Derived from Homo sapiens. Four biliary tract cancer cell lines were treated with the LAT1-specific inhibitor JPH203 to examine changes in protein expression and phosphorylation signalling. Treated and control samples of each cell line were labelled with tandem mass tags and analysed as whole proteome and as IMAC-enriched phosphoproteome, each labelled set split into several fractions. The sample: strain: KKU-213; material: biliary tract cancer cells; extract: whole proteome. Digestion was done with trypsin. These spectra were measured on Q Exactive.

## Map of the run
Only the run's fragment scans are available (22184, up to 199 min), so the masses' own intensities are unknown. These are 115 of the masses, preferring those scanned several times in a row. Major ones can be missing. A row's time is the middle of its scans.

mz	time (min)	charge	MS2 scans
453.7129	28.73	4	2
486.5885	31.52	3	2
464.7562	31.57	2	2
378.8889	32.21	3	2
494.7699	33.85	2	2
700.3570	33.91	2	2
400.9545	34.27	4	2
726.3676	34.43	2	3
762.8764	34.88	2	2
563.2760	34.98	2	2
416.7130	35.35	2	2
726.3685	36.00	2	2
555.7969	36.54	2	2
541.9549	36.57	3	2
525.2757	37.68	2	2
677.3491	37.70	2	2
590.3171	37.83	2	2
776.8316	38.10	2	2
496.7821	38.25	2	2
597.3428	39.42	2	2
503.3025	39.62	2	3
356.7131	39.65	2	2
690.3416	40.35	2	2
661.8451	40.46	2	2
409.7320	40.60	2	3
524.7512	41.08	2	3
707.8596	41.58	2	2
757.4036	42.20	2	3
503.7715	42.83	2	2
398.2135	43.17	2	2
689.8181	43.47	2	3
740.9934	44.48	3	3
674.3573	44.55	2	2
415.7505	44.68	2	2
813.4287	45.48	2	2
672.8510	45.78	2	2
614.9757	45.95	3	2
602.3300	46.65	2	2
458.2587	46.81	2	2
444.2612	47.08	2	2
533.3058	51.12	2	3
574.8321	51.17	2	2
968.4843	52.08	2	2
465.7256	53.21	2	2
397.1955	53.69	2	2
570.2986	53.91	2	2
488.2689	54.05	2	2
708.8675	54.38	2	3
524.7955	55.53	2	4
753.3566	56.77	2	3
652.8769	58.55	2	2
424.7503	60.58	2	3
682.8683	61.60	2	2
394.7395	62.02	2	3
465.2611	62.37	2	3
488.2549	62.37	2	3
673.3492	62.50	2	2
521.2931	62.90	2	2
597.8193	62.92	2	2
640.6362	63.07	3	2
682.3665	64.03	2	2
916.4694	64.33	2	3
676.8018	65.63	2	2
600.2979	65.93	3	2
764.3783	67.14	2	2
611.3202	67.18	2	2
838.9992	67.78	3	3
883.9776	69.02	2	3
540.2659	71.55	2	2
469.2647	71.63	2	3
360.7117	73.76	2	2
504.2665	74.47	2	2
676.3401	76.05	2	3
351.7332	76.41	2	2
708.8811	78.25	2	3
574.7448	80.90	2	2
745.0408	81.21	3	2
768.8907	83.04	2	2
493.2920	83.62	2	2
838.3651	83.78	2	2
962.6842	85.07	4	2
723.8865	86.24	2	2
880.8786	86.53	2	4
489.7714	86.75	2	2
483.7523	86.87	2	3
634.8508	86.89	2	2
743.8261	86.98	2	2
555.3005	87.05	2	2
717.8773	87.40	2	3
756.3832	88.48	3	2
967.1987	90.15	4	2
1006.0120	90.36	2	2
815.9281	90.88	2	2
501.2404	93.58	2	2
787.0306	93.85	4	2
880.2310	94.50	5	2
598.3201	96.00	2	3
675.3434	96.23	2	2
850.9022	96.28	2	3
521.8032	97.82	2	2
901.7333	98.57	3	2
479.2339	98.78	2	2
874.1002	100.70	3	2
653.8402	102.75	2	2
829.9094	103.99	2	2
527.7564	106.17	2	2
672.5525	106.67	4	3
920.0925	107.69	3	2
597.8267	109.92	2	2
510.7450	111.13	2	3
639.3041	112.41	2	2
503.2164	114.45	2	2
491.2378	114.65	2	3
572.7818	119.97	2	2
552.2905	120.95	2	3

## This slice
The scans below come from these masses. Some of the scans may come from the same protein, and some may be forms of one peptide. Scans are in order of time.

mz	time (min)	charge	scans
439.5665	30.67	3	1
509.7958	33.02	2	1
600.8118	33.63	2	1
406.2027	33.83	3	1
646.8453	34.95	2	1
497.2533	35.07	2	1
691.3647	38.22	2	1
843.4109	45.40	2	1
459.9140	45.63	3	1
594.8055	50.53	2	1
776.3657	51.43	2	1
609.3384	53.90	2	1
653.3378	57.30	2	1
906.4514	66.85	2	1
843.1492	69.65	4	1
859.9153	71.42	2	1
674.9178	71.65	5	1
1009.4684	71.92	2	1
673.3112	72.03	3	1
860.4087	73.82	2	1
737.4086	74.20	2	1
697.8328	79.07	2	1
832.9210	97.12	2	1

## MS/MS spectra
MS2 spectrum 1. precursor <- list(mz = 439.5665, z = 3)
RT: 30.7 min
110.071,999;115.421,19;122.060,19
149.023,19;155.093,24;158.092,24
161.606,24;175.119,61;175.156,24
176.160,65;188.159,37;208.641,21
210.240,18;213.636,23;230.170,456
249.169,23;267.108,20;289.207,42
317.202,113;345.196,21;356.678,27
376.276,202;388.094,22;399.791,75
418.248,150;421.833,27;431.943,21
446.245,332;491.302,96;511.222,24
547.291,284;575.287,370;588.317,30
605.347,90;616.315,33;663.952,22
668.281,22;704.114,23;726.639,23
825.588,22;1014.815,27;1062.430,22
Ion assignments: 110.071 = imm H | 230.170 = cleaved tag | 267.108 = int EH | 289.207 = a1 | 317.202 = b1 | 356.678 = b4^2 | 376.276 = y1 | 418.248 = a2 | 446.245 = b2 | 491.302 = y2 | 547.291 = a3 | 575.287 = b3 | 588.317 = y3-NH3 | 605.347 = y3
Match: (tmt)-SEEHNDK(tmt)
Chance of being right: 99%
Protein: Arginine/serine-rich coiled-coil protein 2 (RSRC2, Q7L4I2)

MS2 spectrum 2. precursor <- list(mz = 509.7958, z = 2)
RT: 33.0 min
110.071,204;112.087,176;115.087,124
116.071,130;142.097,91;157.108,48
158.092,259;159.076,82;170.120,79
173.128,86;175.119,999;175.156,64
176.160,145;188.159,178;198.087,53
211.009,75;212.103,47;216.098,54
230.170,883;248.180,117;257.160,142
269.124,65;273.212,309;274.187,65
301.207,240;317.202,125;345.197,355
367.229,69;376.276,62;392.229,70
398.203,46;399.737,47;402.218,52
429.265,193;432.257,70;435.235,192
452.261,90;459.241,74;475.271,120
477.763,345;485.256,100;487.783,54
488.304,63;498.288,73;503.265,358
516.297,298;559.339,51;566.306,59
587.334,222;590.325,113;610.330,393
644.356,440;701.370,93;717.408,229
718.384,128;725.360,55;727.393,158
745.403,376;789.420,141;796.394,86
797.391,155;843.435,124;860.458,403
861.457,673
Ion assignments: 112.087 = imm R-NH3 | 157.108 = y1-H2O | 158.092 = y1-NH3 | 175.119 = y1 | 198.087 = int SAG-H2O | 216.098 = int SAG | 230.170 = cleaved tag | 257.160 = y2-NH3 | 273.212 = a1 | 274.187 = y2 | 301.207 = b1 | 429.265 = b2 | 432.257 = y4 | 488.304 = a3 | 498.288 = b3-H2O | 516.297 = b3 | 559.339 = a4 | 587.334 = b4 | 590.325 = y6 | 644.356 = b5 | 717.408 = a6 | 718.384 = y7 | 727.393 = b6-H2O | 745.403 = b6
Match: (tmt)-AQSAGTVR
Chance of being right: 99%
Protein: Calpastatin (CAST, P20810)

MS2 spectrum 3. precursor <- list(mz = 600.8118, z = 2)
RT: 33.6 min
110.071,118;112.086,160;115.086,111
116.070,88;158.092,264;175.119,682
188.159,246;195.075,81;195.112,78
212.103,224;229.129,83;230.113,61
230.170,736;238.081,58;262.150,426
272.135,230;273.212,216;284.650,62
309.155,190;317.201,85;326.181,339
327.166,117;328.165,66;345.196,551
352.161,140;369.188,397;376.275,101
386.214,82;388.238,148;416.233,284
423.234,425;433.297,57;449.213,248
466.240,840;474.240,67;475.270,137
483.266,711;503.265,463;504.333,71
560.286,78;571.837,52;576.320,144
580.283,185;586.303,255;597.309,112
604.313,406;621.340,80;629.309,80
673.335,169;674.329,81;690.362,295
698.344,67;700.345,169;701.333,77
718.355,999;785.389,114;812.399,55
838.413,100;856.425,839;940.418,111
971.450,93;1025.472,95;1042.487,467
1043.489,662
Ion assignments: 112.086 = imm R-NH3 | 158.092 = y1-NH3 | 175.119 = y1 | 195.112 = int PP | 212.103 = int NP | 230.170 = cleaved tag | 272.135 = y2-NH3 | 309.155 = int NPP | 317.201 = a1 | 345.196 = b1 | 369.188 = y3-NH3 | 386.214 = y3 | 388.238 = a2 | 416.233 = b2 | 466.240 = y4-NH3 | 475.270 = a3 | 483.266 = y4 | 503.265 = b3 | 576.320 = a4 | 580.283 = y5-NH3 | 586.303 = b4-H2O | 597.309 = y5 | 604.313 = b4 | 690.362 = a5 | 700.345 = b5-H2O | 701.333 = b5-NH3 | 718.355 = b5 | 785.389 = y7 | 838.413 = y8-H2O | 856.425 = y8
Match: (tmt)-DASTNPPNR
Chance of being right: 99%
Protein: Pericentriolar material 1 protein (PCM1, Q15154)

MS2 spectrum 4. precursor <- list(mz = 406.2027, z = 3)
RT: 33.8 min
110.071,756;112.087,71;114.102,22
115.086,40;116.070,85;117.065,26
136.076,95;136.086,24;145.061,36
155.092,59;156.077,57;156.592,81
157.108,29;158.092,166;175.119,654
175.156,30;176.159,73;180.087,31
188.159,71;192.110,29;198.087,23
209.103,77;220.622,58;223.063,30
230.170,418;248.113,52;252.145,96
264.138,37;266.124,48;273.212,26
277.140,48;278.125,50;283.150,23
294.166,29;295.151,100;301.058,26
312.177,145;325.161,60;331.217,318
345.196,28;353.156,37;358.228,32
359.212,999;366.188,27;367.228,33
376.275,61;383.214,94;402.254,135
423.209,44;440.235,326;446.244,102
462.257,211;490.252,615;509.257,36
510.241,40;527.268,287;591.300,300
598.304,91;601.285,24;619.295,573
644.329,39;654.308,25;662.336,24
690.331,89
Ion assignments: 110.071 = imm H | 112.087 = imm R-NH3 | 117.065 = int SG-CO | 145.061 = int SG | 156.592 = y2^2 | 157.108 = y1-H2O | 158.092 = y1-NH3 | 175.119 = y1 | 192.110 = y3^2 | 209.103 = int AH | 220.622 = y4^2 | 230.170 = cleaved tag | 264.138 = y5^2 | 266.124 = int GAH | 294.166 = y2-H2O | 295.151 = y2-NH3 | 312.177 = y2 | 331.217 = a1 | 353.156 = int SGAH | 359.212 = b1 | 366.188 = y3-NH3 | 383.214 = y3 | 423.209 = y4-NH3 | 440.235 = y4 | 462.257 = a2 | 490.252 = b2 | 509.257 = y5-H2O | 510.241 = y5-NH3 | 527.268 = y5 | 591.300 = a3 | 598.304 = y6 | 601.285 = b3-H2O | 619.295 = b3 | 662.336 = a4 | 690.331 = b4
Match: (tmt)-EMEASGAHR
Chance of being right: 99%
Protein: Coiled-coil domain-containing protein 174 (CCDC174, Q6PII3)

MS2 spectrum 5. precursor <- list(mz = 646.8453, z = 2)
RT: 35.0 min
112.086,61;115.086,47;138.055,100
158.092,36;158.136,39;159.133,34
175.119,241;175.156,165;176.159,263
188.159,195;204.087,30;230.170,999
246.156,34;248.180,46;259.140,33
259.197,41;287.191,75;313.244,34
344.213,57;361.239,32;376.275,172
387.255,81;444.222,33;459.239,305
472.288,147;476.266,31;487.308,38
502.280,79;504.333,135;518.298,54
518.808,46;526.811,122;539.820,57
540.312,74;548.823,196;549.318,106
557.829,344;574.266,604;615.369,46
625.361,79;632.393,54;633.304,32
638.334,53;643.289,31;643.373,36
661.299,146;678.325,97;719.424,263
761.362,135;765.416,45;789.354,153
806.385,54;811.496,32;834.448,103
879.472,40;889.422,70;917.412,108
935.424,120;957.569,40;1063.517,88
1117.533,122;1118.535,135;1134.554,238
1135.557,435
Ion assignments: 230.170 = cleaved tag | 259.197 = a1 | 287.191 = b1 | 344.213 = b2 | 376.275 = y1 | 459.239 = b3 | 487.308 = y2-NH3 | 504.333 = y2 | 574.266 = b4 | 615.369 = y3-NH3 | 632.393 = y3 | 633.304 = a5 | 638.334 = p-NH3^2 | 643.289 = b5-H2O | 661.299 = b5 | 719.424 = y4 | 761.362 = a6 | 789.354 = b6 | 834.448 = y5 | 889.422 = a7 | 917.412 = b7
Match: (tmt)-GGDDSQQK(tmt)
Chance of being right: 99%
Protein: Pre-mRNA-splicing factor ISY1 homolog (ISY1, Q9ULR0)

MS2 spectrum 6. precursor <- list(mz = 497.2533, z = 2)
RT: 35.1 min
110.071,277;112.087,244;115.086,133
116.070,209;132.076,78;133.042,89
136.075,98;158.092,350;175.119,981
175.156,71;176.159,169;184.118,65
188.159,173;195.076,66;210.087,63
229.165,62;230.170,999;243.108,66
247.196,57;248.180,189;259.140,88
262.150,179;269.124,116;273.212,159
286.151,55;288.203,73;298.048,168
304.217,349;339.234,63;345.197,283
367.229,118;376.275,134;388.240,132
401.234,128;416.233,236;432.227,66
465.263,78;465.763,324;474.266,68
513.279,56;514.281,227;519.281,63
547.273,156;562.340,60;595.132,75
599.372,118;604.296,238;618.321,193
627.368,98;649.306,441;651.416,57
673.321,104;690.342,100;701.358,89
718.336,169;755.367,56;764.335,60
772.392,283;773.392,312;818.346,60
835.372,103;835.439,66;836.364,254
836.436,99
Ion assignments: 112.087 = imm R-NH3 | 158.092 = y1-NH3 | 175.119 = y1 | 230.170 = cleaved tag | 259.140 = y2-NH3 | 345.197 = b1 | 388.240 = a2 | 416.233 = b2 | 519.281 = a3 | 547.273 = b3 | 604.296 = b4 | 649.306 = y6 | 690.342 = a5 | 718.336 = b5
Match: (tmt)-DAMGNTR
Chance of being right: 99%
Protein: Receptor-type tyrosine-protein phosphatase kappa (PTPRK, Q15262)

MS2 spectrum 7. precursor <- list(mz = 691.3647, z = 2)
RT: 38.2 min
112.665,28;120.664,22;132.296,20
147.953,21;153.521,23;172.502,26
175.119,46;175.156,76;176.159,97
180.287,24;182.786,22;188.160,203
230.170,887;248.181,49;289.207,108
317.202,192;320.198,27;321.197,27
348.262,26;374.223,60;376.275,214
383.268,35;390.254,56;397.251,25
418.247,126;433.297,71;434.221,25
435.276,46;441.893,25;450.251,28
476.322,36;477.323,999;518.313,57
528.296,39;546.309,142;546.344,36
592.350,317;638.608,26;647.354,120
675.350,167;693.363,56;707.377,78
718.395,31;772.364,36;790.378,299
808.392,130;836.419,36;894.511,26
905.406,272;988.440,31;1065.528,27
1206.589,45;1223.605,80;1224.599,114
Ion assignments: 230.170 = cleaved tag | 289.207 = a1 | 317.202 = b1 | 376.275 = y1 | 390.254 = a2 | 418.247 = b2 | 477.323 = y2 | 518.313 = a3 | 528.296 = b3-H2O | 546.309 = b3 | 592.350 = y3 | 647.354 = a4 | 675.350 = b4 | 707.377 = y4 | 772.364 = b5-H2O | 790.378 = b5 | 836.419 = y5 | 905.406 = b6 | 988.440 = b7-H2O | 1065.528 = y7
Match: (tmt)-STQEN(deam)N(deam)TK(tmt)
Chance of being right: 99%
Protein: Isoform 2 of Nucleolysin TIAR (TIAL1, Q01085-2) (or a close relative)

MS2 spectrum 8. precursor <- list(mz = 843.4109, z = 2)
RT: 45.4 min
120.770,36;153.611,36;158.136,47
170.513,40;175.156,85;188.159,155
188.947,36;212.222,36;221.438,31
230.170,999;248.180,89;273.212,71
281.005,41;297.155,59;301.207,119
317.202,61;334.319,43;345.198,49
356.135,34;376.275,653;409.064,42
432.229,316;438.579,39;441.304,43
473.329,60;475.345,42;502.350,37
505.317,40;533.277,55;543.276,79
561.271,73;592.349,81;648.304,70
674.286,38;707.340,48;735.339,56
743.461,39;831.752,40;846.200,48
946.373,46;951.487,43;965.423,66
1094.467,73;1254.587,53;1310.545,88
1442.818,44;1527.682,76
Ion assignments: 230.170 = cleaved tag | 317.202 = b1 | 376.275 = y1 | 432.229 = b2 | 533.277 = a3 | 561.271 = b3 | 592.349 = y3 | 648.304 = b4 | 707.340 = a5 | 735.339 = b5 | 951.487 = y6 | 965.423 = b7 | 1094.467 = b8 | 1254.587 = y9 | 1310.545 = b10
Match: (tmt)-SDESSTEETDK(tmt)
Chance of being right: 99%
Protein: THO complex subunit 2 (THOC2, Q8NI27)

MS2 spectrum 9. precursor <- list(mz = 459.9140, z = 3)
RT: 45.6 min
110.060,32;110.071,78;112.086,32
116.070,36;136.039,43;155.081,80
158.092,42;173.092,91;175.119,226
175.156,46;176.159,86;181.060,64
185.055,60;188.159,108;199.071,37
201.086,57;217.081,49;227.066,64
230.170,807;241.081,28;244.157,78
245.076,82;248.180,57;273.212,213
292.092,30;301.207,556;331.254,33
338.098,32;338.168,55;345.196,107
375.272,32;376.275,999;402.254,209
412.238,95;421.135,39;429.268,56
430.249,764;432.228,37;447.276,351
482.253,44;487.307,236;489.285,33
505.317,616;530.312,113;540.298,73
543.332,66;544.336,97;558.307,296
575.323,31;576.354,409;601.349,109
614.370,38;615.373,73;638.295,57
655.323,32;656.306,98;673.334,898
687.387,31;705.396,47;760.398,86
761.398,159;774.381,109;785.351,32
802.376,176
Ion assignments: 173.092 = int EA-CO | 201.086 = int EA | 217.081 = int DE-CO | 227.066 = int DE-H2O | 230.170 = cleaved tag | 244.157 = y2-H2O^2 | 245.076 = int DE | 273.212 = a1 | 301.207 = b1 | 376.275 = y1 | 402.254 = a2 | 412.238 = b2-H2O | 430.249 = b2 | 487.307 = y2-H2O | 505.317 = y2 | 530.312 = a3 | 540.298 = b3-H2O | 558.307 = b3 | 576.354 = y3 | 655.323 = b4-H2O | 656.306 = b4-NH3 | 673.334 = b4 | 687.387 = y4-H2O | 705.396 = y4 | 774.381 = a5 | 785.351 = b5-NH3 | 802.376 = b5
Match: (tmt)-AEQDEAEK(tmt)
Chance of being right: 99%
Protein: Ribosome biogenesis regulatory protein homolog (RRS1, Q15050)

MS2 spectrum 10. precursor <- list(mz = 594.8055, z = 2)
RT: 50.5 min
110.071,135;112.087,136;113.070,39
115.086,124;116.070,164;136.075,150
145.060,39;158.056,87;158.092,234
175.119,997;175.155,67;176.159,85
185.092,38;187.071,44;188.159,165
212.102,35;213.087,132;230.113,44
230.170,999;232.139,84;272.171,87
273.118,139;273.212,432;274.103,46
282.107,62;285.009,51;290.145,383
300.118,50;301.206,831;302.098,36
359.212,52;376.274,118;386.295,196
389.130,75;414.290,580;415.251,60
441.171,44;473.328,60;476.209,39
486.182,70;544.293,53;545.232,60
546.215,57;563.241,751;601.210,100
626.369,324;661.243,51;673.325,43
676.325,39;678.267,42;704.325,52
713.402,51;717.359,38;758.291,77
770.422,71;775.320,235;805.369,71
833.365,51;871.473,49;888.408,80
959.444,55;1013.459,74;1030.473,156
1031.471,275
Ion assignments: 112.087 = imm R-NH3 | 145.060 = int SG | 158.092 = y1-NH3 | 175.119 = y1 | 185.092 = int PD-CO | 187.071 = int GE | 213.087 = int PD | 230.170 = cleaved tag | 273.118 = y2-NH3 | 273.212 = a1 | 274.103 = int SGE | 282.107 = int PDS-H2O | 290.145 = y2 | 300.118 = int PDS | 301.206 = b1 | 302.098 = int GED | 386.295 = a2 | 389.130 = int DSGE | 414.290 = b2 | 476.209 = y4 | 486.182 = int PDSGE | 545.232 = y5-H2O | 546.215 = y5-NH3 | 563.241 = y5 | 601.210 = int PDSGED | 626.369 = b4 | 661.243 = y6-NH3 | 678.267 = y6 | 713.402 = b5 | 758.291 = y7-NH3 | 770.422 = b6 | 775.320 = y7 | 888.408 = y8
Match: (tmt)-ALPDSGEDR
Chance of being right: 99%
Protein: Striatin (STRN, O43815)

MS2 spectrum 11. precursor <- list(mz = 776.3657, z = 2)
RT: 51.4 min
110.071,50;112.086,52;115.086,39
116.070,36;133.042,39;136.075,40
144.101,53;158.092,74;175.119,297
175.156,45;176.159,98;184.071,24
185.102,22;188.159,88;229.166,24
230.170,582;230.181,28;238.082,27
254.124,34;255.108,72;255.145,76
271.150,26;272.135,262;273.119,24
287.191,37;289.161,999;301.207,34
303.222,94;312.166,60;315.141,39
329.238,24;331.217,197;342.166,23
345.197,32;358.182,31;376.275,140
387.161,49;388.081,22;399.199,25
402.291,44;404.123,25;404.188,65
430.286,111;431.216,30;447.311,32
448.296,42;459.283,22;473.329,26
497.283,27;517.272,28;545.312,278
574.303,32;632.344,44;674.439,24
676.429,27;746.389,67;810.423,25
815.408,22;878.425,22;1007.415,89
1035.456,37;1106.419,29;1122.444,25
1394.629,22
Ion assignments: 112.086 = imm R-NH3 | 133.042 = imm C(cam) | 158.092 = y1-NH3 | 175.119 = y1 | 230.170 = cleaved tag | 271.150 = y2-H2O | 272.135 = y2-NH3 | 289.161 = y2 | 303.222 = a1 | 331.217 = b1 | 387.161 = y3-NH3 | 402.291 = a2 | 404.123 = int NC(cam)E | 404.188 = y3 | 430.286 = b2 | 517.272 = y4 | 545.312 = b3 | 632.344 = b4 | 746.389 = b5 | 1007.415 = y8 | 1035.456 = b7 | 1122.444 = y9
Match: (tmt)-TVN(deam)SNC(cam)EIN(deam)NR
Chance of being right: 99%
Protein: Pericentriolar material 1 protein (PCM1, Q15154)

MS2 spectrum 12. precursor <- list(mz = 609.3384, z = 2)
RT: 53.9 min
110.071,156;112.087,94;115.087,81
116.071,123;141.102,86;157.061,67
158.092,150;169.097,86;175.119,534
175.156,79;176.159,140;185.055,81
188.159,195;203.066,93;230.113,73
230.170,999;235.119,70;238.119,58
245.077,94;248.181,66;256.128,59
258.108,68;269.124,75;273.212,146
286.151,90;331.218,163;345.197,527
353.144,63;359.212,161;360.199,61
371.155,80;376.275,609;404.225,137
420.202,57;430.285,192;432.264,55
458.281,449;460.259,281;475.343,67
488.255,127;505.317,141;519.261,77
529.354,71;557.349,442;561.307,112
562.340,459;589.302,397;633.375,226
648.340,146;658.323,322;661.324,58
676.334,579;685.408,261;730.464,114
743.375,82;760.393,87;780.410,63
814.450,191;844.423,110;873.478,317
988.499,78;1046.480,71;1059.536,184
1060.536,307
Ion assignments: 112.087 = imm R-NH3 | 158.092 = y1-NH3 | 175.119 = y1 | 230.170 = cleaved tag | 286.151 = y2-NH3 | 345.197 = b1 | 404.225 = y3 | 430.285 = a2 | 458.281 = b2 | 529.354 = a3 | 557.349 = b3 | 661.324 = y5 | 685.408 = b4 | 743.375 = y6-NH3 | 760.393 = y6 | 814.450 = b5 | 873.478 = y7
Match: (tmt)-DIVQETQR
Chance of being right: 99%
Protein: Mitotic interactor and substrate of PLK1 (MISP, Q8IVT2)

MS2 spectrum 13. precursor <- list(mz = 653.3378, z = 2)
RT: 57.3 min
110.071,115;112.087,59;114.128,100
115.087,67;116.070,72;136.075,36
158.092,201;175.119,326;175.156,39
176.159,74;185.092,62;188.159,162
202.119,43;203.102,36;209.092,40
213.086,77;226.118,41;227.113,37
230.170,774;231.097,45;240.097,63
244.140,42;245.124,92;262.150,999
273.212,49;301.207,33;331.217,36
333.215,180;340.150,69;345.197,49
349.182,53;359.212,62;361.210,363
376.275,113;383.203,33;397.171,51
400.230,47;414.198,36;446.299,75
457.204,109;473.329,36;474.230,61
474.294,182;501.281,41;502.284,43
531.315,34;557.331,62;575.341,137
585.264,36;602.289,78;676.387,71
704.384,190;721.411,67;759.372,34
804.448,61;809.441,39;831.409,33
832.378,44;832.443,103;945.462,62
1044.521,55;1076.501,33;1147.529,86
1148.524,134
Ion assignments: 112.087 = imm R-NH3 | 158.092 = y1-NH3 | 175.119 = y1 | 185.092 = int PD-CO | 203.102 = int TE-CO | 213.086 = int PD | 226.118 = int QP | 230.170 = cleaved tag | 231.097 = int TE | 244.140 = y2-H2O | 245.124 = y2-NH3 | 262.150 = y2 | 333.215 = a1 | 361.210 = b1 | 446.299 = a2 | 457.204 = y4-NH3 | 474.230 = y4 | 474.294 = b2 | 557.331 = b3-H2O | 575.341 = b3 | 585.264 = y5-NH3 | 602.289 = y5 | 676.387 = a4 | 704.384 = b4 | 804.448 = a5 | 832.378 = y7 | 832.443 = b5 | 945.462 = y8 | 1044.521 = b7
Match: (tmt)-MITEQPDSR
Chance of being right: 99%
Protein: Isoform 2 of Nucleolysin TIAR (TIAL1, Q01085-2)

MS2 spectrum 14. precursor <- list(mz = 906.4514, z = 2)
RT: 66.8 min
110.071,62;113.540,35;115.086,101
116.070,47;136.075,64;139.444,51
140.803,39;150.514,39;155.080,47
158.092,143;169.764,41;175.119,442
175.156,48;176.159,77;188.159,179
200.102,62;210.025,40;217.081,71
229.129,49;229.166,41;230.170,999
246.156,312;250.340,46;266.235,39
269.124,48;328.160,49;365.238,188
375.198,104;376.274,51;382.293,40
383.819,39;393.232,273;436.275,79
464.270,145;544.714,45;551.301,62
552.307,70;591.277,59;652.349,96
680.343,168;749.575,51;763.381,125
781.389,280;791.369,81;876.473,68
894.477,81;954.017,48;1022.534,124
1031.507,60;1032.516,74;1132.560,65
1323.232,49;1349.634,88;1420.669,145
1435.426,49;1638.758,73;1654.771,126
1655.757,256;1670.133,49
Ion assignments: 136.075 = imm Y | 158.092 = y1-NH3 | 175.119 = y1 | 200.102 = int QA | 217.081 = int SE | 229.129 = y2-NH3 | 230.170 = cleaved tag | 246.156 = y2 | 328.160 = int QAQ | 365.238 = a1 | 375.198 = y3 | 393.232 = b1 | 436.275 = a2 | 464.270 = b2 | 551.301 = b3 | 591.277 = y5 | 652.349 = a4 | 680.343 = b4 | 763.381 = b5-H2O | 781.389 = b5 | 876.473 = b6-H2O | 894.477 = b6 | 1022.534 = b7 | 1031.507 = y9 | 1032.516 = y9 isotope | 1132.560 = y10 | 1420.669 = b11-NH3
Match: (tmt)-YASETLQAQSEEAR
Chance of being right: 99%
Protein: Pre-mRNA-splicing factor ISY1 homolog (ISY1, Q9ULR0)

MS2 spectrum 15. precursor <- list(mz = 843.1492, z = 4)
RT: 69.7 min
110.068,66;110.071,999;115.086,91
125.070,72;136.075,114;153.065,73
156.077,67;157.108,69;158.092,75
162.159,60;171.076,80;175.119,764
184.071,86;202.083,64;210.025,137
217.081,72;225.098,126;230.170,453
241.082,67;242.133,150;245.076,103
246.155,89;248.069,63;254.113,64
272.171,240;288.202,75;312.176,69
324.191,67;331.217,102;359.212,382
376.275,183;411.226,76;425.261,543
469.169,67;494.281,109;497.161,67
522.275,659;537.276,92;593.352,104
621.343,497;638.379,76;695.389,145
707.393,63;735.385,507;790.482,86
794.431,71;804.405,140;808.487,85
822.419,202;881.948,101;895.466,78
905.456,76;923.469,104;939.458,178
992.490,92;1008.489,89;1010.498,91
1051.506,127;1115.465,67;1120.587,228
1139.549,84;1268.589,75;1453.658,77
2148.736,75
Ion assignments: 110.071 = imm H | 136.075 = imm Y | 157.108 = y1-H2O | 158.092 = y1-NH3 | 175.119 = y1 | 184.071 = int NS-H2O | 202.083 = int NS | 217.081 = int SE | 225.098 = int SH | 230.170 = cleaved tag | 245.076 = int DE | 312.176 = y2 | 331.217 = a1 | 359.212 = b1 | 425.261 = y3 | 469.169 = int ESHD | 494.281 = a2 | 497.161 = int HDED | 522.275 = b2 | 593.352 = a3 | 621.343 = b3 | 695.389 = y11^2 | 707.393 = a4 | 735.385 = b4 | 804.405 = b5-H2O | 822.419 = b5 | 881.948 = y14^2 | 895.466 = a6 | 905.456 = b6-H2O | 923.469 = b6 | 939.458 = y15^2 | 992.490 = b7-H2O | 1010.498 = b7 | 1051.506 = y17^2 | 1120.587 = y9 | 1139.549 = b8 | 1268.589 = b9
Match: (tmt)-EYVNSTSEESHDEDEIRPVQQQDLHR
Chance of being right: 99%
Protein: Outer mitochondrial transmembrane helix translocase (ATAD1, Q8NBU5)

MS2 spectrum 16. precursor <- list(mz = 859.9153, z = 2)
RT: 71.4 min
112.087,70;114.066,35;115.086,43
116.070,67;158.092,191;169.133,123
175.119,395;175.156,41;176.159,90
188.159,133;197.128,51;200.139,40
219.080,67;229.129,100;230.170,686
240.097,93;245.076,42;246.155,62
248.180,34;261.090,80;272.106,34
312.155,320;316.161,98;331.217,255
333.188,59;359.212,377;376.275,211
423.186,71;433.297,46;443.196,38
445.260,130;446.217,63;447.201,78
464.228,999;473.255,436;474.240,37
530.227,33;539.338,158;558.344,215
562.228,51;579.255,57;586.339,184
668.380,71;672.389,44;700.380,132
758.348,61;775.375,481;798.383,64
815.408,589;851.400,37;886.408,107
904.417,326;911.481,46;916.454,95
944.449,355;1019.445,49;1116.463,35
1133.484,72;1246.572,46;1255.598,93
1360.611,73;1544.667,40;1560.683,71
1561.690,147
Ion assignments: 112.087 = imm R-NH3 | 158.092 = y1-NH3 | 169.133 = int PV-CO | 175.119 = y1 | 197.128 = int PV | 219.080 = int MS | 229.129 = y2-NH3 | 230.170 = cleaved tag | 245.076 = int DE | 246.155 = y2 | 312.155 = int PVD | 316.161 = y3-NH3 | 331.217 = a1 | 333.188 = y3 | 359.212 = b1 | 443.196 = int PVDM | 445.260 = a2 | 446.217 = y4-H2O | 447.201 = y4-NH3 | 464.228 = y4 | 473.255 = b2 | 530.227 = int PVDMS | 558.344 = a3 | 562.228 = y5-NH3 | 579.255 = y5 | 586.339 = b3 | 672.389 = a4 | 700.380 = b4 | 758.348 = y7-NH3 | 775.375 = y7 | 798.383 = b5-NH3 | 815.408 = b5 | 851.400 = p-NH3^2 | 886.408 = y8-H2O | 904.417 = y8 | 916.454 = a6 | 944.449 = b6 | 1019.445 = y9 | 1116.463 = y10-NH3 | 1133.484 = y10 | 1246.572 = y11 | 1255.598 = b9 | 1360.611 = y12
Match: (tmt)-ENINDEPVDMSAR
Chance of being right: 99%
Protein: Transcriptional repressor p66-beta (GATAD2B, Q8WXI9)

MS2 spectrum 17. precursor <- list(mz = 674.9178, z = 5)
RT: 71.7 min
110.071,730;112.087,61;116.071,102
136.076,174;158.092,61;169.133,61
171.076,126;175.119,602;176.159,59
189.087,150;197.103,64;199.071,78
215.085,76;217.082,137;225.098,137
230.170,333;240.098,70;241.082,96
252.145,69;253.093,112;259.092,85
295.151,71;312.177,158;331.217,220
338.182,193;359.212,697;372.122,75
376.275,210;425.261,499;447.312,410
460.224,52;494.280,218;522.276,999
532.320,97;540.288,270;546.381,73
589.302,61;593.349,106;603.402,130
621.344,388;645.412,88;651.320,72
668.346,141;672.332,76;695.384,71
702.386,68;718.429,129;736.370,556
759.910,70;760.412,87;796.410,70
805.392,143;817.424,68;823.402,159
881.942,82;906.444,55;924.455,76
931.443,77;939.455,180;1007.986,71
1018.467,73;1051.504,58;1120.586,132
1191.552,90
Relative to scan 15, the neutral mass is about 0.98 Da heavier. The peaks in common include that scan's y1, y2, y3, y9, y11^2, y14^2, y15^2 and y17^2. Shifted by that mass: that scan's b4 to 736.370, b5 to 823.402, b6 to 924.455.
Ion assignments: 110.071 = imm H | 112.087 = imm R-NH3 | 136.076 = imm Y | 158.092 = y1-NH3 | 171.076 = int ST-H2O | 175.119 = y1 | 189.087 = int ST | 197.103 = int SH-CO | 199.071 = int SE-H2O | 217.082 = int SE | 225.098 = int SH | 230.170 = cleaved tag | 241.082 = int EE-H2O | 253.093 = int HD | 259.092 = int EE | 295.151 = y2-NH3 | 312.177 = y2 | 331.217 = a1 | 359.212 = b1 | 425.261 = y3 | 494.280 = a2 | 522.276 = b2 | 540.288 = y4 | 593.349 = a3 | 621.344 = b3 | 651.320 = y5-NH3 | 668.346 = y5 | 672.332 = y16^3 | 695.384 = y11^2 | 736.370 = b4 | 759.910 = y12^2 | 760.412 = y12^2 isotope | 796.410 = y6 | 805.392 = b5-H2O | 817.424 = y13^2 | 823.402 = b5 | 881.942 = y14^2 | 906.444 = b6-H2O | 924.455 = b6 | 939.455 = y15^2 | 1007.986 = y16^2 | 1051.504 = y17^2 | 1120.586 = y9
Match: (tmt)-EYVN(deam)STSEESHDEDEIRPVQQQDLHR
Chance of being right: 99%
Protein: Outer mitochondrial transmembrane helix translocase (ATAD1, Q8NBU5)

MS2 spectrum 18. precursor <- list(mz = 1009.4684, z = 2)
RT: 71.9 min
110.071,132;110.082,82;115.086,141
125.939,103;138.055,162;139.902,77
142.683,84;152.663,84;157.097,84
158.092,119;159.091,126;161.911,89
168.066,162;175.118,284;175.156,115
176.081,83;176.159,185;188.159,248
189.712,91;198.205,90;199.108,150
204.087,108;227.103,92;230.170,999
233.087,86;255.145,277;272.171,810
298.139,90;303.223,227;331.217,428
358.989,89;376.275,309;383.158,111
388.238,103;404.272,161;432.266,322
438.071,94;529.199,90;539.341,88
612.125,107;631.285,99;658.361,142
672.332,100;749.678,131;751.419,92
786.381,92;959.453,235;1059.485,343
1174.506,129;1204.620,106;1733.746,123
Ion assignments: 158.092 = y1-NH3 | 159.091 = imm W | 175.118 = y1 | 199.108 = int TP | 227.103 = int PE | 230.170 = cleaved tag | 255.145 = y2-NH3 | 272.171 = y2 | 298.139 = int PEA | 303.223 = a1 | 331.217 = b1 | 404.272 = a2 | 432.266 = b2 | 658.361 = b4 | 672.332 = y6 | 786.381 = y7 | 959.453 = b7 | 1059.485 = y9 | 1174.506 = y10
Match: (tmt)-TTPEADDWSNPSSEPR
Chance of being right: 99%
Protein: [Pyruvate dehydrogenase (acetyl-transferring)] kinase isozyme 3, mitochondrial (PDK3, Q15120)

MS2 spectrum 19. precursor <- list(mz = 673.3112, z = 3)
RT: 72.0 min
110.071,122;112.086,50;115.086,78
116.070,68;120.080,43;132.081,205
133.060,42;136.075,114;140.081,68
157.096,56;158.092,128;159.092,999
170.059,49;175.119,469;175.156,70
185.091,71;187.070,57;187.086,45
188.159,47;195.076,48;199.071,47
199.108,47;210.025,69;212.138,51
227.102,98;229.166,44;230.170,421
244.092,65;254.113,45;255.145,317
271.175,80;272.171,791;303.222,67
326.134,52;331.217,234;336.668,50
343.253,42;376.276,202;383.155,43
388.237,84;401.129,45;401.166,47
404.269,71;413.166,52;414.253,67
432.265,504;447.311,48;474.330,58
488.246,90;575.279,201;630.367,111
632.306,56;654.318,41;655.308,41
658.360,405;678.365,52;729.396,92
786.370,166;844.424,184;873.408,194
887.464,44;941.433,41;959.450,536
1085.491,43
The same neutral mass as scan 18, in a different charge state and at about the same time. Shared peaks include scan 18's b1, b2, b4, b7, y1, y2 and y7.
Ion assignments: 112.086 = imm R-NH3 | 157.096 = int PS-CO | 158.092 = y1-NH3 | 159.092 = imm W | 175.119 = y1 | 185.091 = int PS | 187.070 = int AD | 199.108 = int TP | 227.102 = int PE | 230.170 = cleaved tag | 255.145 = y2-NH3 | 272.171 = y2 | 303.222 = a1 | 331.217 = b1 | 336.668 = y6^2 | 401.166 = int PSSE | 404.269 = a2 | 413.166 = int PEAD | 414.253 = b2-H2O | 432.265 = b2 | 488.246 = y4 | 575.279 = y5 | 630.367 = a4 | 654.318 = y6-H2O | 655.308 = y6-NH3 | 658.360 = b4 | 729.396 = b5 | 786.370 = y7 | 844.424 = b6 | 873.408 = y8 | 941.433 = b7-H2O | 959.450 = b7
Match: (tmt)-TTPEADDWSNPSSEPR
Chance of being right: 90%
Protein: [Pyruvate dehydrogenase (acetyl-transferring)] kinase isozyme 3, mitochondrial (PDK3, Q15120)

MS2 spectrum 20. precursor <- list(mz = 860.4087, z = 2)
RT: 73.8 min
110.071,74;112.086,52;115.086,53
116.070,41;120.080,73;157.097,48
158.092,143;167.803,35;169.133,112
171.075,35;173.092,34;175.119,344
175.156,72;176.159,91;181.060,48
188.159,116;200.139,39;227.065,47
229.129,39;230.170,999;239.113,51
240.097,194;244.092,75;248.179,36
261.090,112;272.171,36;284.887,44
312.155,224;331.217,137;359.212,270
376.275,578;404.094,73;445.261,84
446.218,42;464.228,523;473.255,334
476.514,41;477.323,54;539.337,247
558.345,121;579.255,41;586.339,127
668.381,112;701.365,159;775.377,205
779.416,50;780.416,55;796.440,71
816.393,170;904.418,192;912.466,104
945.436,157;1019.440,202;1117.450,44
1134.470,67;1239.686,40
Compared with scan 16, the neutral mass is about 0.99 Da heavier. Shared peaks include that scan's b2, b3, y1, y4, y5, y7, y8 and y9. Moved by the same mass: scan 16's b4 to 701.365, b5 to 816.393, b6 to 945.436, y10 to 1134.470.
Ion assignments: 112.086 = imm R-NH3 | 158.092 = y1-NH3 | 175.119 = y1 | 229.129 = y2-NH3 | 230.170 = cleaved tag | 312.155 = int PVD | 331.217 = a1 | 359.212 = b1 | 445.261 = a2 | 446.218 = y4-H2O | 464.228 = y4 | 473.255 = b2 | 558.345 = a3 | 579.255 = y5 | 586.339 = b3 | 701.365 = b4 | 775.377 = y7 | 816.393 = b5 | 904.418 = y8 | 945.436 = b6 | 1019.440 = y9 | 1117.450 = y10-NH3 | 1134.470 = y10
Match: (tmt)-ENIN(deam)DEPVDMSAR
Chance of being right: 99%
Protein: Transcriptional repressor p66-beta (GATAD2B, Q8WXI9)

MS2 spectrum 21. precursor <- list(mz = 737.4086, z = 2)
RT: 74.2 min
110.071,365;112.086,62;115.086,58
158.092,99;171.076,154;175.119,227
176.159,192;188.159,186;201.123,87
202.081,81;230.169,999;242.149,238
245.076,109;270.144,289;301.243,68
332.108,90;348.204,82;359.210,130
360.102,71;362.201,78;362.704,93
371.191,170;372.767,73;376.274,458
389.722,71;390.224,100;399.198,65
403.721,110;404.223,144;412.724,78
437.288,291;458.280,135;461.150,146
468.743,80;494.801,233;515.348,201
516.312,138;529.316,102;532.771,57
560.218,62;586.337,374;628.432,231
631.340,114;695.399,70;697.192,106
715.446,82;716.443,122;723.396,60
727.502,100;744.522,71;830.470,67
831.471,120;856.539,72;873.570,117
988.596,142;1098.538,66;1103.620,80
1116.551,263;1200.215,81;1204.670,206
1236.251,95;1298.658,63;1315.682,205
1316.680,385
Ion assignments: 112.086 = imm R-NH3 | 171.076 = b2 | 230.169 = cleaved tag | 242.149 = a3 | 270.144 = b3 | 332.108 = int TDD | 360.102 = int DDE | 371.191 = b4 | 376.274 = y1 | 437.288 = y5^2 | 461.150 = int TDDE | 494.801 = y6^2 | 515.348 = y2-NH3 | 628.432 = y3-NH3 | 727.502 = y4-NH3 | 744.522 = y4 | 856.539 = y5-NH3 | 873.570 = y5 | 988.596 = y6 | 1098.538 = b10 | 1103.620 = y7 | 1204.670 = y8
Match: (ac)-GAVTDDEVIRK(tmt)
Chance of being right: 99%
Protein: THO complex subunit 7 (THOC7, Q6I9Y2)

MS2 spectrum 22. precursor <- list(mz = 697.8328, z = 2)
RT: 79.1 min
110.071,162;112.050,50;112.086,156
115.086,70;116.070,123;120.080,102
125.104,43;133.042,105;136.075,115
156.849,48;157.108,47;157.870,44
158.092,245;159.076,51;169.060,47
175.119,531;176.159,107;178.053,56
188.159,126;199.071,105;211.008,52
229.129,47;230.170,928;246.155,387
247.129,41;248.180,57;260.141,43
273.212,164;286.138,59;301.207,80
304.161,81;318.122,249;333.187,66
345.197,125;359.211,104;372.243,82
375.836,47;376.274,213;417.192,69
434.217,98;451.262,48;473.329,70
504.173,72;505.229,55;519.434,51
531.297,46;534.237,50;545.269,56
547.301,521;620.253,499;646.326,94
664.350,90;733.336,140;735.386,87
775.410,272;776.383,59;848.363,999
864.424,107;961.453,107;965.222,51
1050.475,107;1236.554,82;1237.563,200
Ion assignments: 112.086 = imm R-NH3 | 133.042 = imm C(cam) | 157.108 = y1-H2O | 158.092 = y1-NH3 | 175.119 = y1 | 230.170 = cleaved tag | 318.122 = y2-NH3 | 345.197 = b1 | 417.192 = y3-NH3 | 434.217 = y3 | 504.173 = int C(cam)DLD | 505.229 = b2 | 547.301 = y4 | 620.253 = b3 | 733.336 = b4 | 775.410 = y6 | 848.363 = b5 | 961.453 = b6 | 1050.475 = y8
Match: (tmt)-DC(cam)DLDIVC(cam)R
Chance of being right: 99%
Protein: Aldehyde dehydrogenase family 3 member A2 (ALDH3A2, P51648)

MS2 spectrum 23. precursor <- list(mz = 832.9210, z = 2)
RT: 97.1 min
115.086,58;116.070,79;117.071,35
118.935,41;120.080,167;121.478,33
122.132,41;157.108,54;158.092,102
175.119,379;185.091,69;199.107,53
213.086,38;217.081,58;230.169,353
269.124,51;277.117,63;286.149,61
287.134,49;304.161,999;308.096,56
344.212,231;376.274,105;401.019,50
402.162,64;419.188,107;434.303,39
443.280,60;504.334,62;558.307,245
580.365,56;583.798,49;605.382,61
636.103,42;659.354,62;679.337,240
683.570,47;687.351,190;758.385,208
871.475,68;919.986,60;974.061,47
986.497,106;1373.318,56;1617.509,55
Ion assignments: 120.080 = imm F | 157.108 = y1-H2O | 158.092 = y1-NH3 | 175.119 = y1 | 230.169 = cleaved tag | 286.149 = y2-H2O | 287.134 = y2-NH3 | 304.161 = y2 | 344.212 = b1 | 402.162 = y3-NH3 | 419.188 = y3 | 443.280 = b2 | 558.307 = b3 | 659.354 = a4 | 679.337 = y5 | 687.351 = b4 | 758.385 = b5 | 871.475 = b6 | 986.497 = b7
Match: (tmt)-NVDEAIN(deam)FIN(deam)ER
Chance of being right: 99%
Protein: Aldehyde dehydrogenase family 3 member A2 (ALDH3A2, P51648)

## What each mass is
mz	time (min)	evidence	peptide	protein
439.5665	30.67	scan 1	(tmt)-SEEHNDK(tmt)	RSRC2
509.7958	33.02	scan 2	(tmt)-AQSAGTVR	CAST
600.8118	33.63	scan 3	(tmt)-DASTNPPNR	PCM1
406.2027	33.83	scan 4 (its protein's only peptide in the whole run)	(tmt)-EMEASGAHR	CCDC174 (rests on one peptide)
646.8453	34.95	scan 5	(tmt)-GGDDSQQK(tmt)	ISY1
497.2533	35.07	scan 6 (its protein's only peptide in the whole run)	(tmt)-DAMGNTR	PTPRK (rests on one peptide)
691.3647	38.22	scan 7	(tmt)-STQEN(deam)N(deam)TK(tmt)	TIAL1 (or a close relative)
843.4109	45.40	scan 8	(tmt)-SDESSTEETDK(tmt)	THOC2
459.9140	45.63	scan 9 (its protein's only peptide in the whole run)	(tmt)-AEQDEAEK(tmt)	RRS1 (rests on one peptide)
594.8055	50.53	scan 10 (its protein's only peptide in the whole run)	(tmt)-ALPDSGEDR	STRN (rests on one peptide)
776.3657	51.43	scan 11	(tmt)-TVN(deam)SNC(cam)EIN(deam)NR	PCM1
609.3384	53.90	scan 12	(tmt)-DIVQETQR	MISP
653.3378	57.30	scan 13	(tmt)-MITEQPDSR	TIAL1
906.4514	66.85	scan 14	(tmt)-YASETLQAQSEEAR	ISY1
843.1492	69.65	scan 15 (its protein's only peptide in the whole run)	(tmt)-EYVNSTSEESHDEDEIRPVQQQDLHR	ATAD1 (rests on one peptide)
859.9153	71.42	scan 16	(tmt)-ENINDEPVDMSAR	GATAD2B
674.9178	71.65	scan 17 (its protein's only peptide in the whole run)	(tmt)-EYVN(deam)STSEESHDEDEIRPVQQQDLHR	ATAD1 (rests on one peptide)
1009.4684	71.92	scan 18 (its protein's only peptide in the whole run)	(tmt)-TTPEADDWSNPSSEPR	PDK3 (rests on one peptide)
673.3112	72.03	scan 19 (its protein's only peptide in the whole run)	(tmt)-TTPEADDWSNPSSEPR	PDK3 (rests on one peptide)
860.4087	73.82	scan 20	(tmt)-ENIN(deam)DEPVDMSAR	GATAD2B
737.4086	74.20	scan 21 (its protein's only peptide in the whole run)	(ac)-GAVTDDEVIRK(tmt)	THOC7 (rests on one peptide)
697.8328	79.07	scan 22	(tmt)-DC(cam)DLDIVC(cam)R	ALDH3A2
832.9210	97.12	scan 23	(tmt)-NVDEAIN(deam)FIN(deam)ER	ALDH3A2

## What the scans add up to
- Scans 3 and 11: 2 peptides of Pericentriolar material 1 protein (PCM1, Q15154). These scans cover residues 155-163 and 577-587 of its 2024 residues.
- Scans 5 and 14: 2 peptides of Pre-mRNA-splicing factor ISY1 homolog (ISY1, Q9ULR0). These scans cover residues 231-238 and 267-280 of its 285 residues.
- Scans 7 and 13: 2 peptides of Isoform 2 of Nucleolysin TIAR (TIAL1, Q01085-2). These scans cover residues 40-48 and 199-206 of its 392 residues. 1 of the peptides could also come from a close relative.
- Scans 22 and 23: 2 peptides of Aldehyde dehydrogenase family 3 member A2 (ALDH3A2, P51648). These scans cover residues 219-227 and 344-355 of its 485 residues.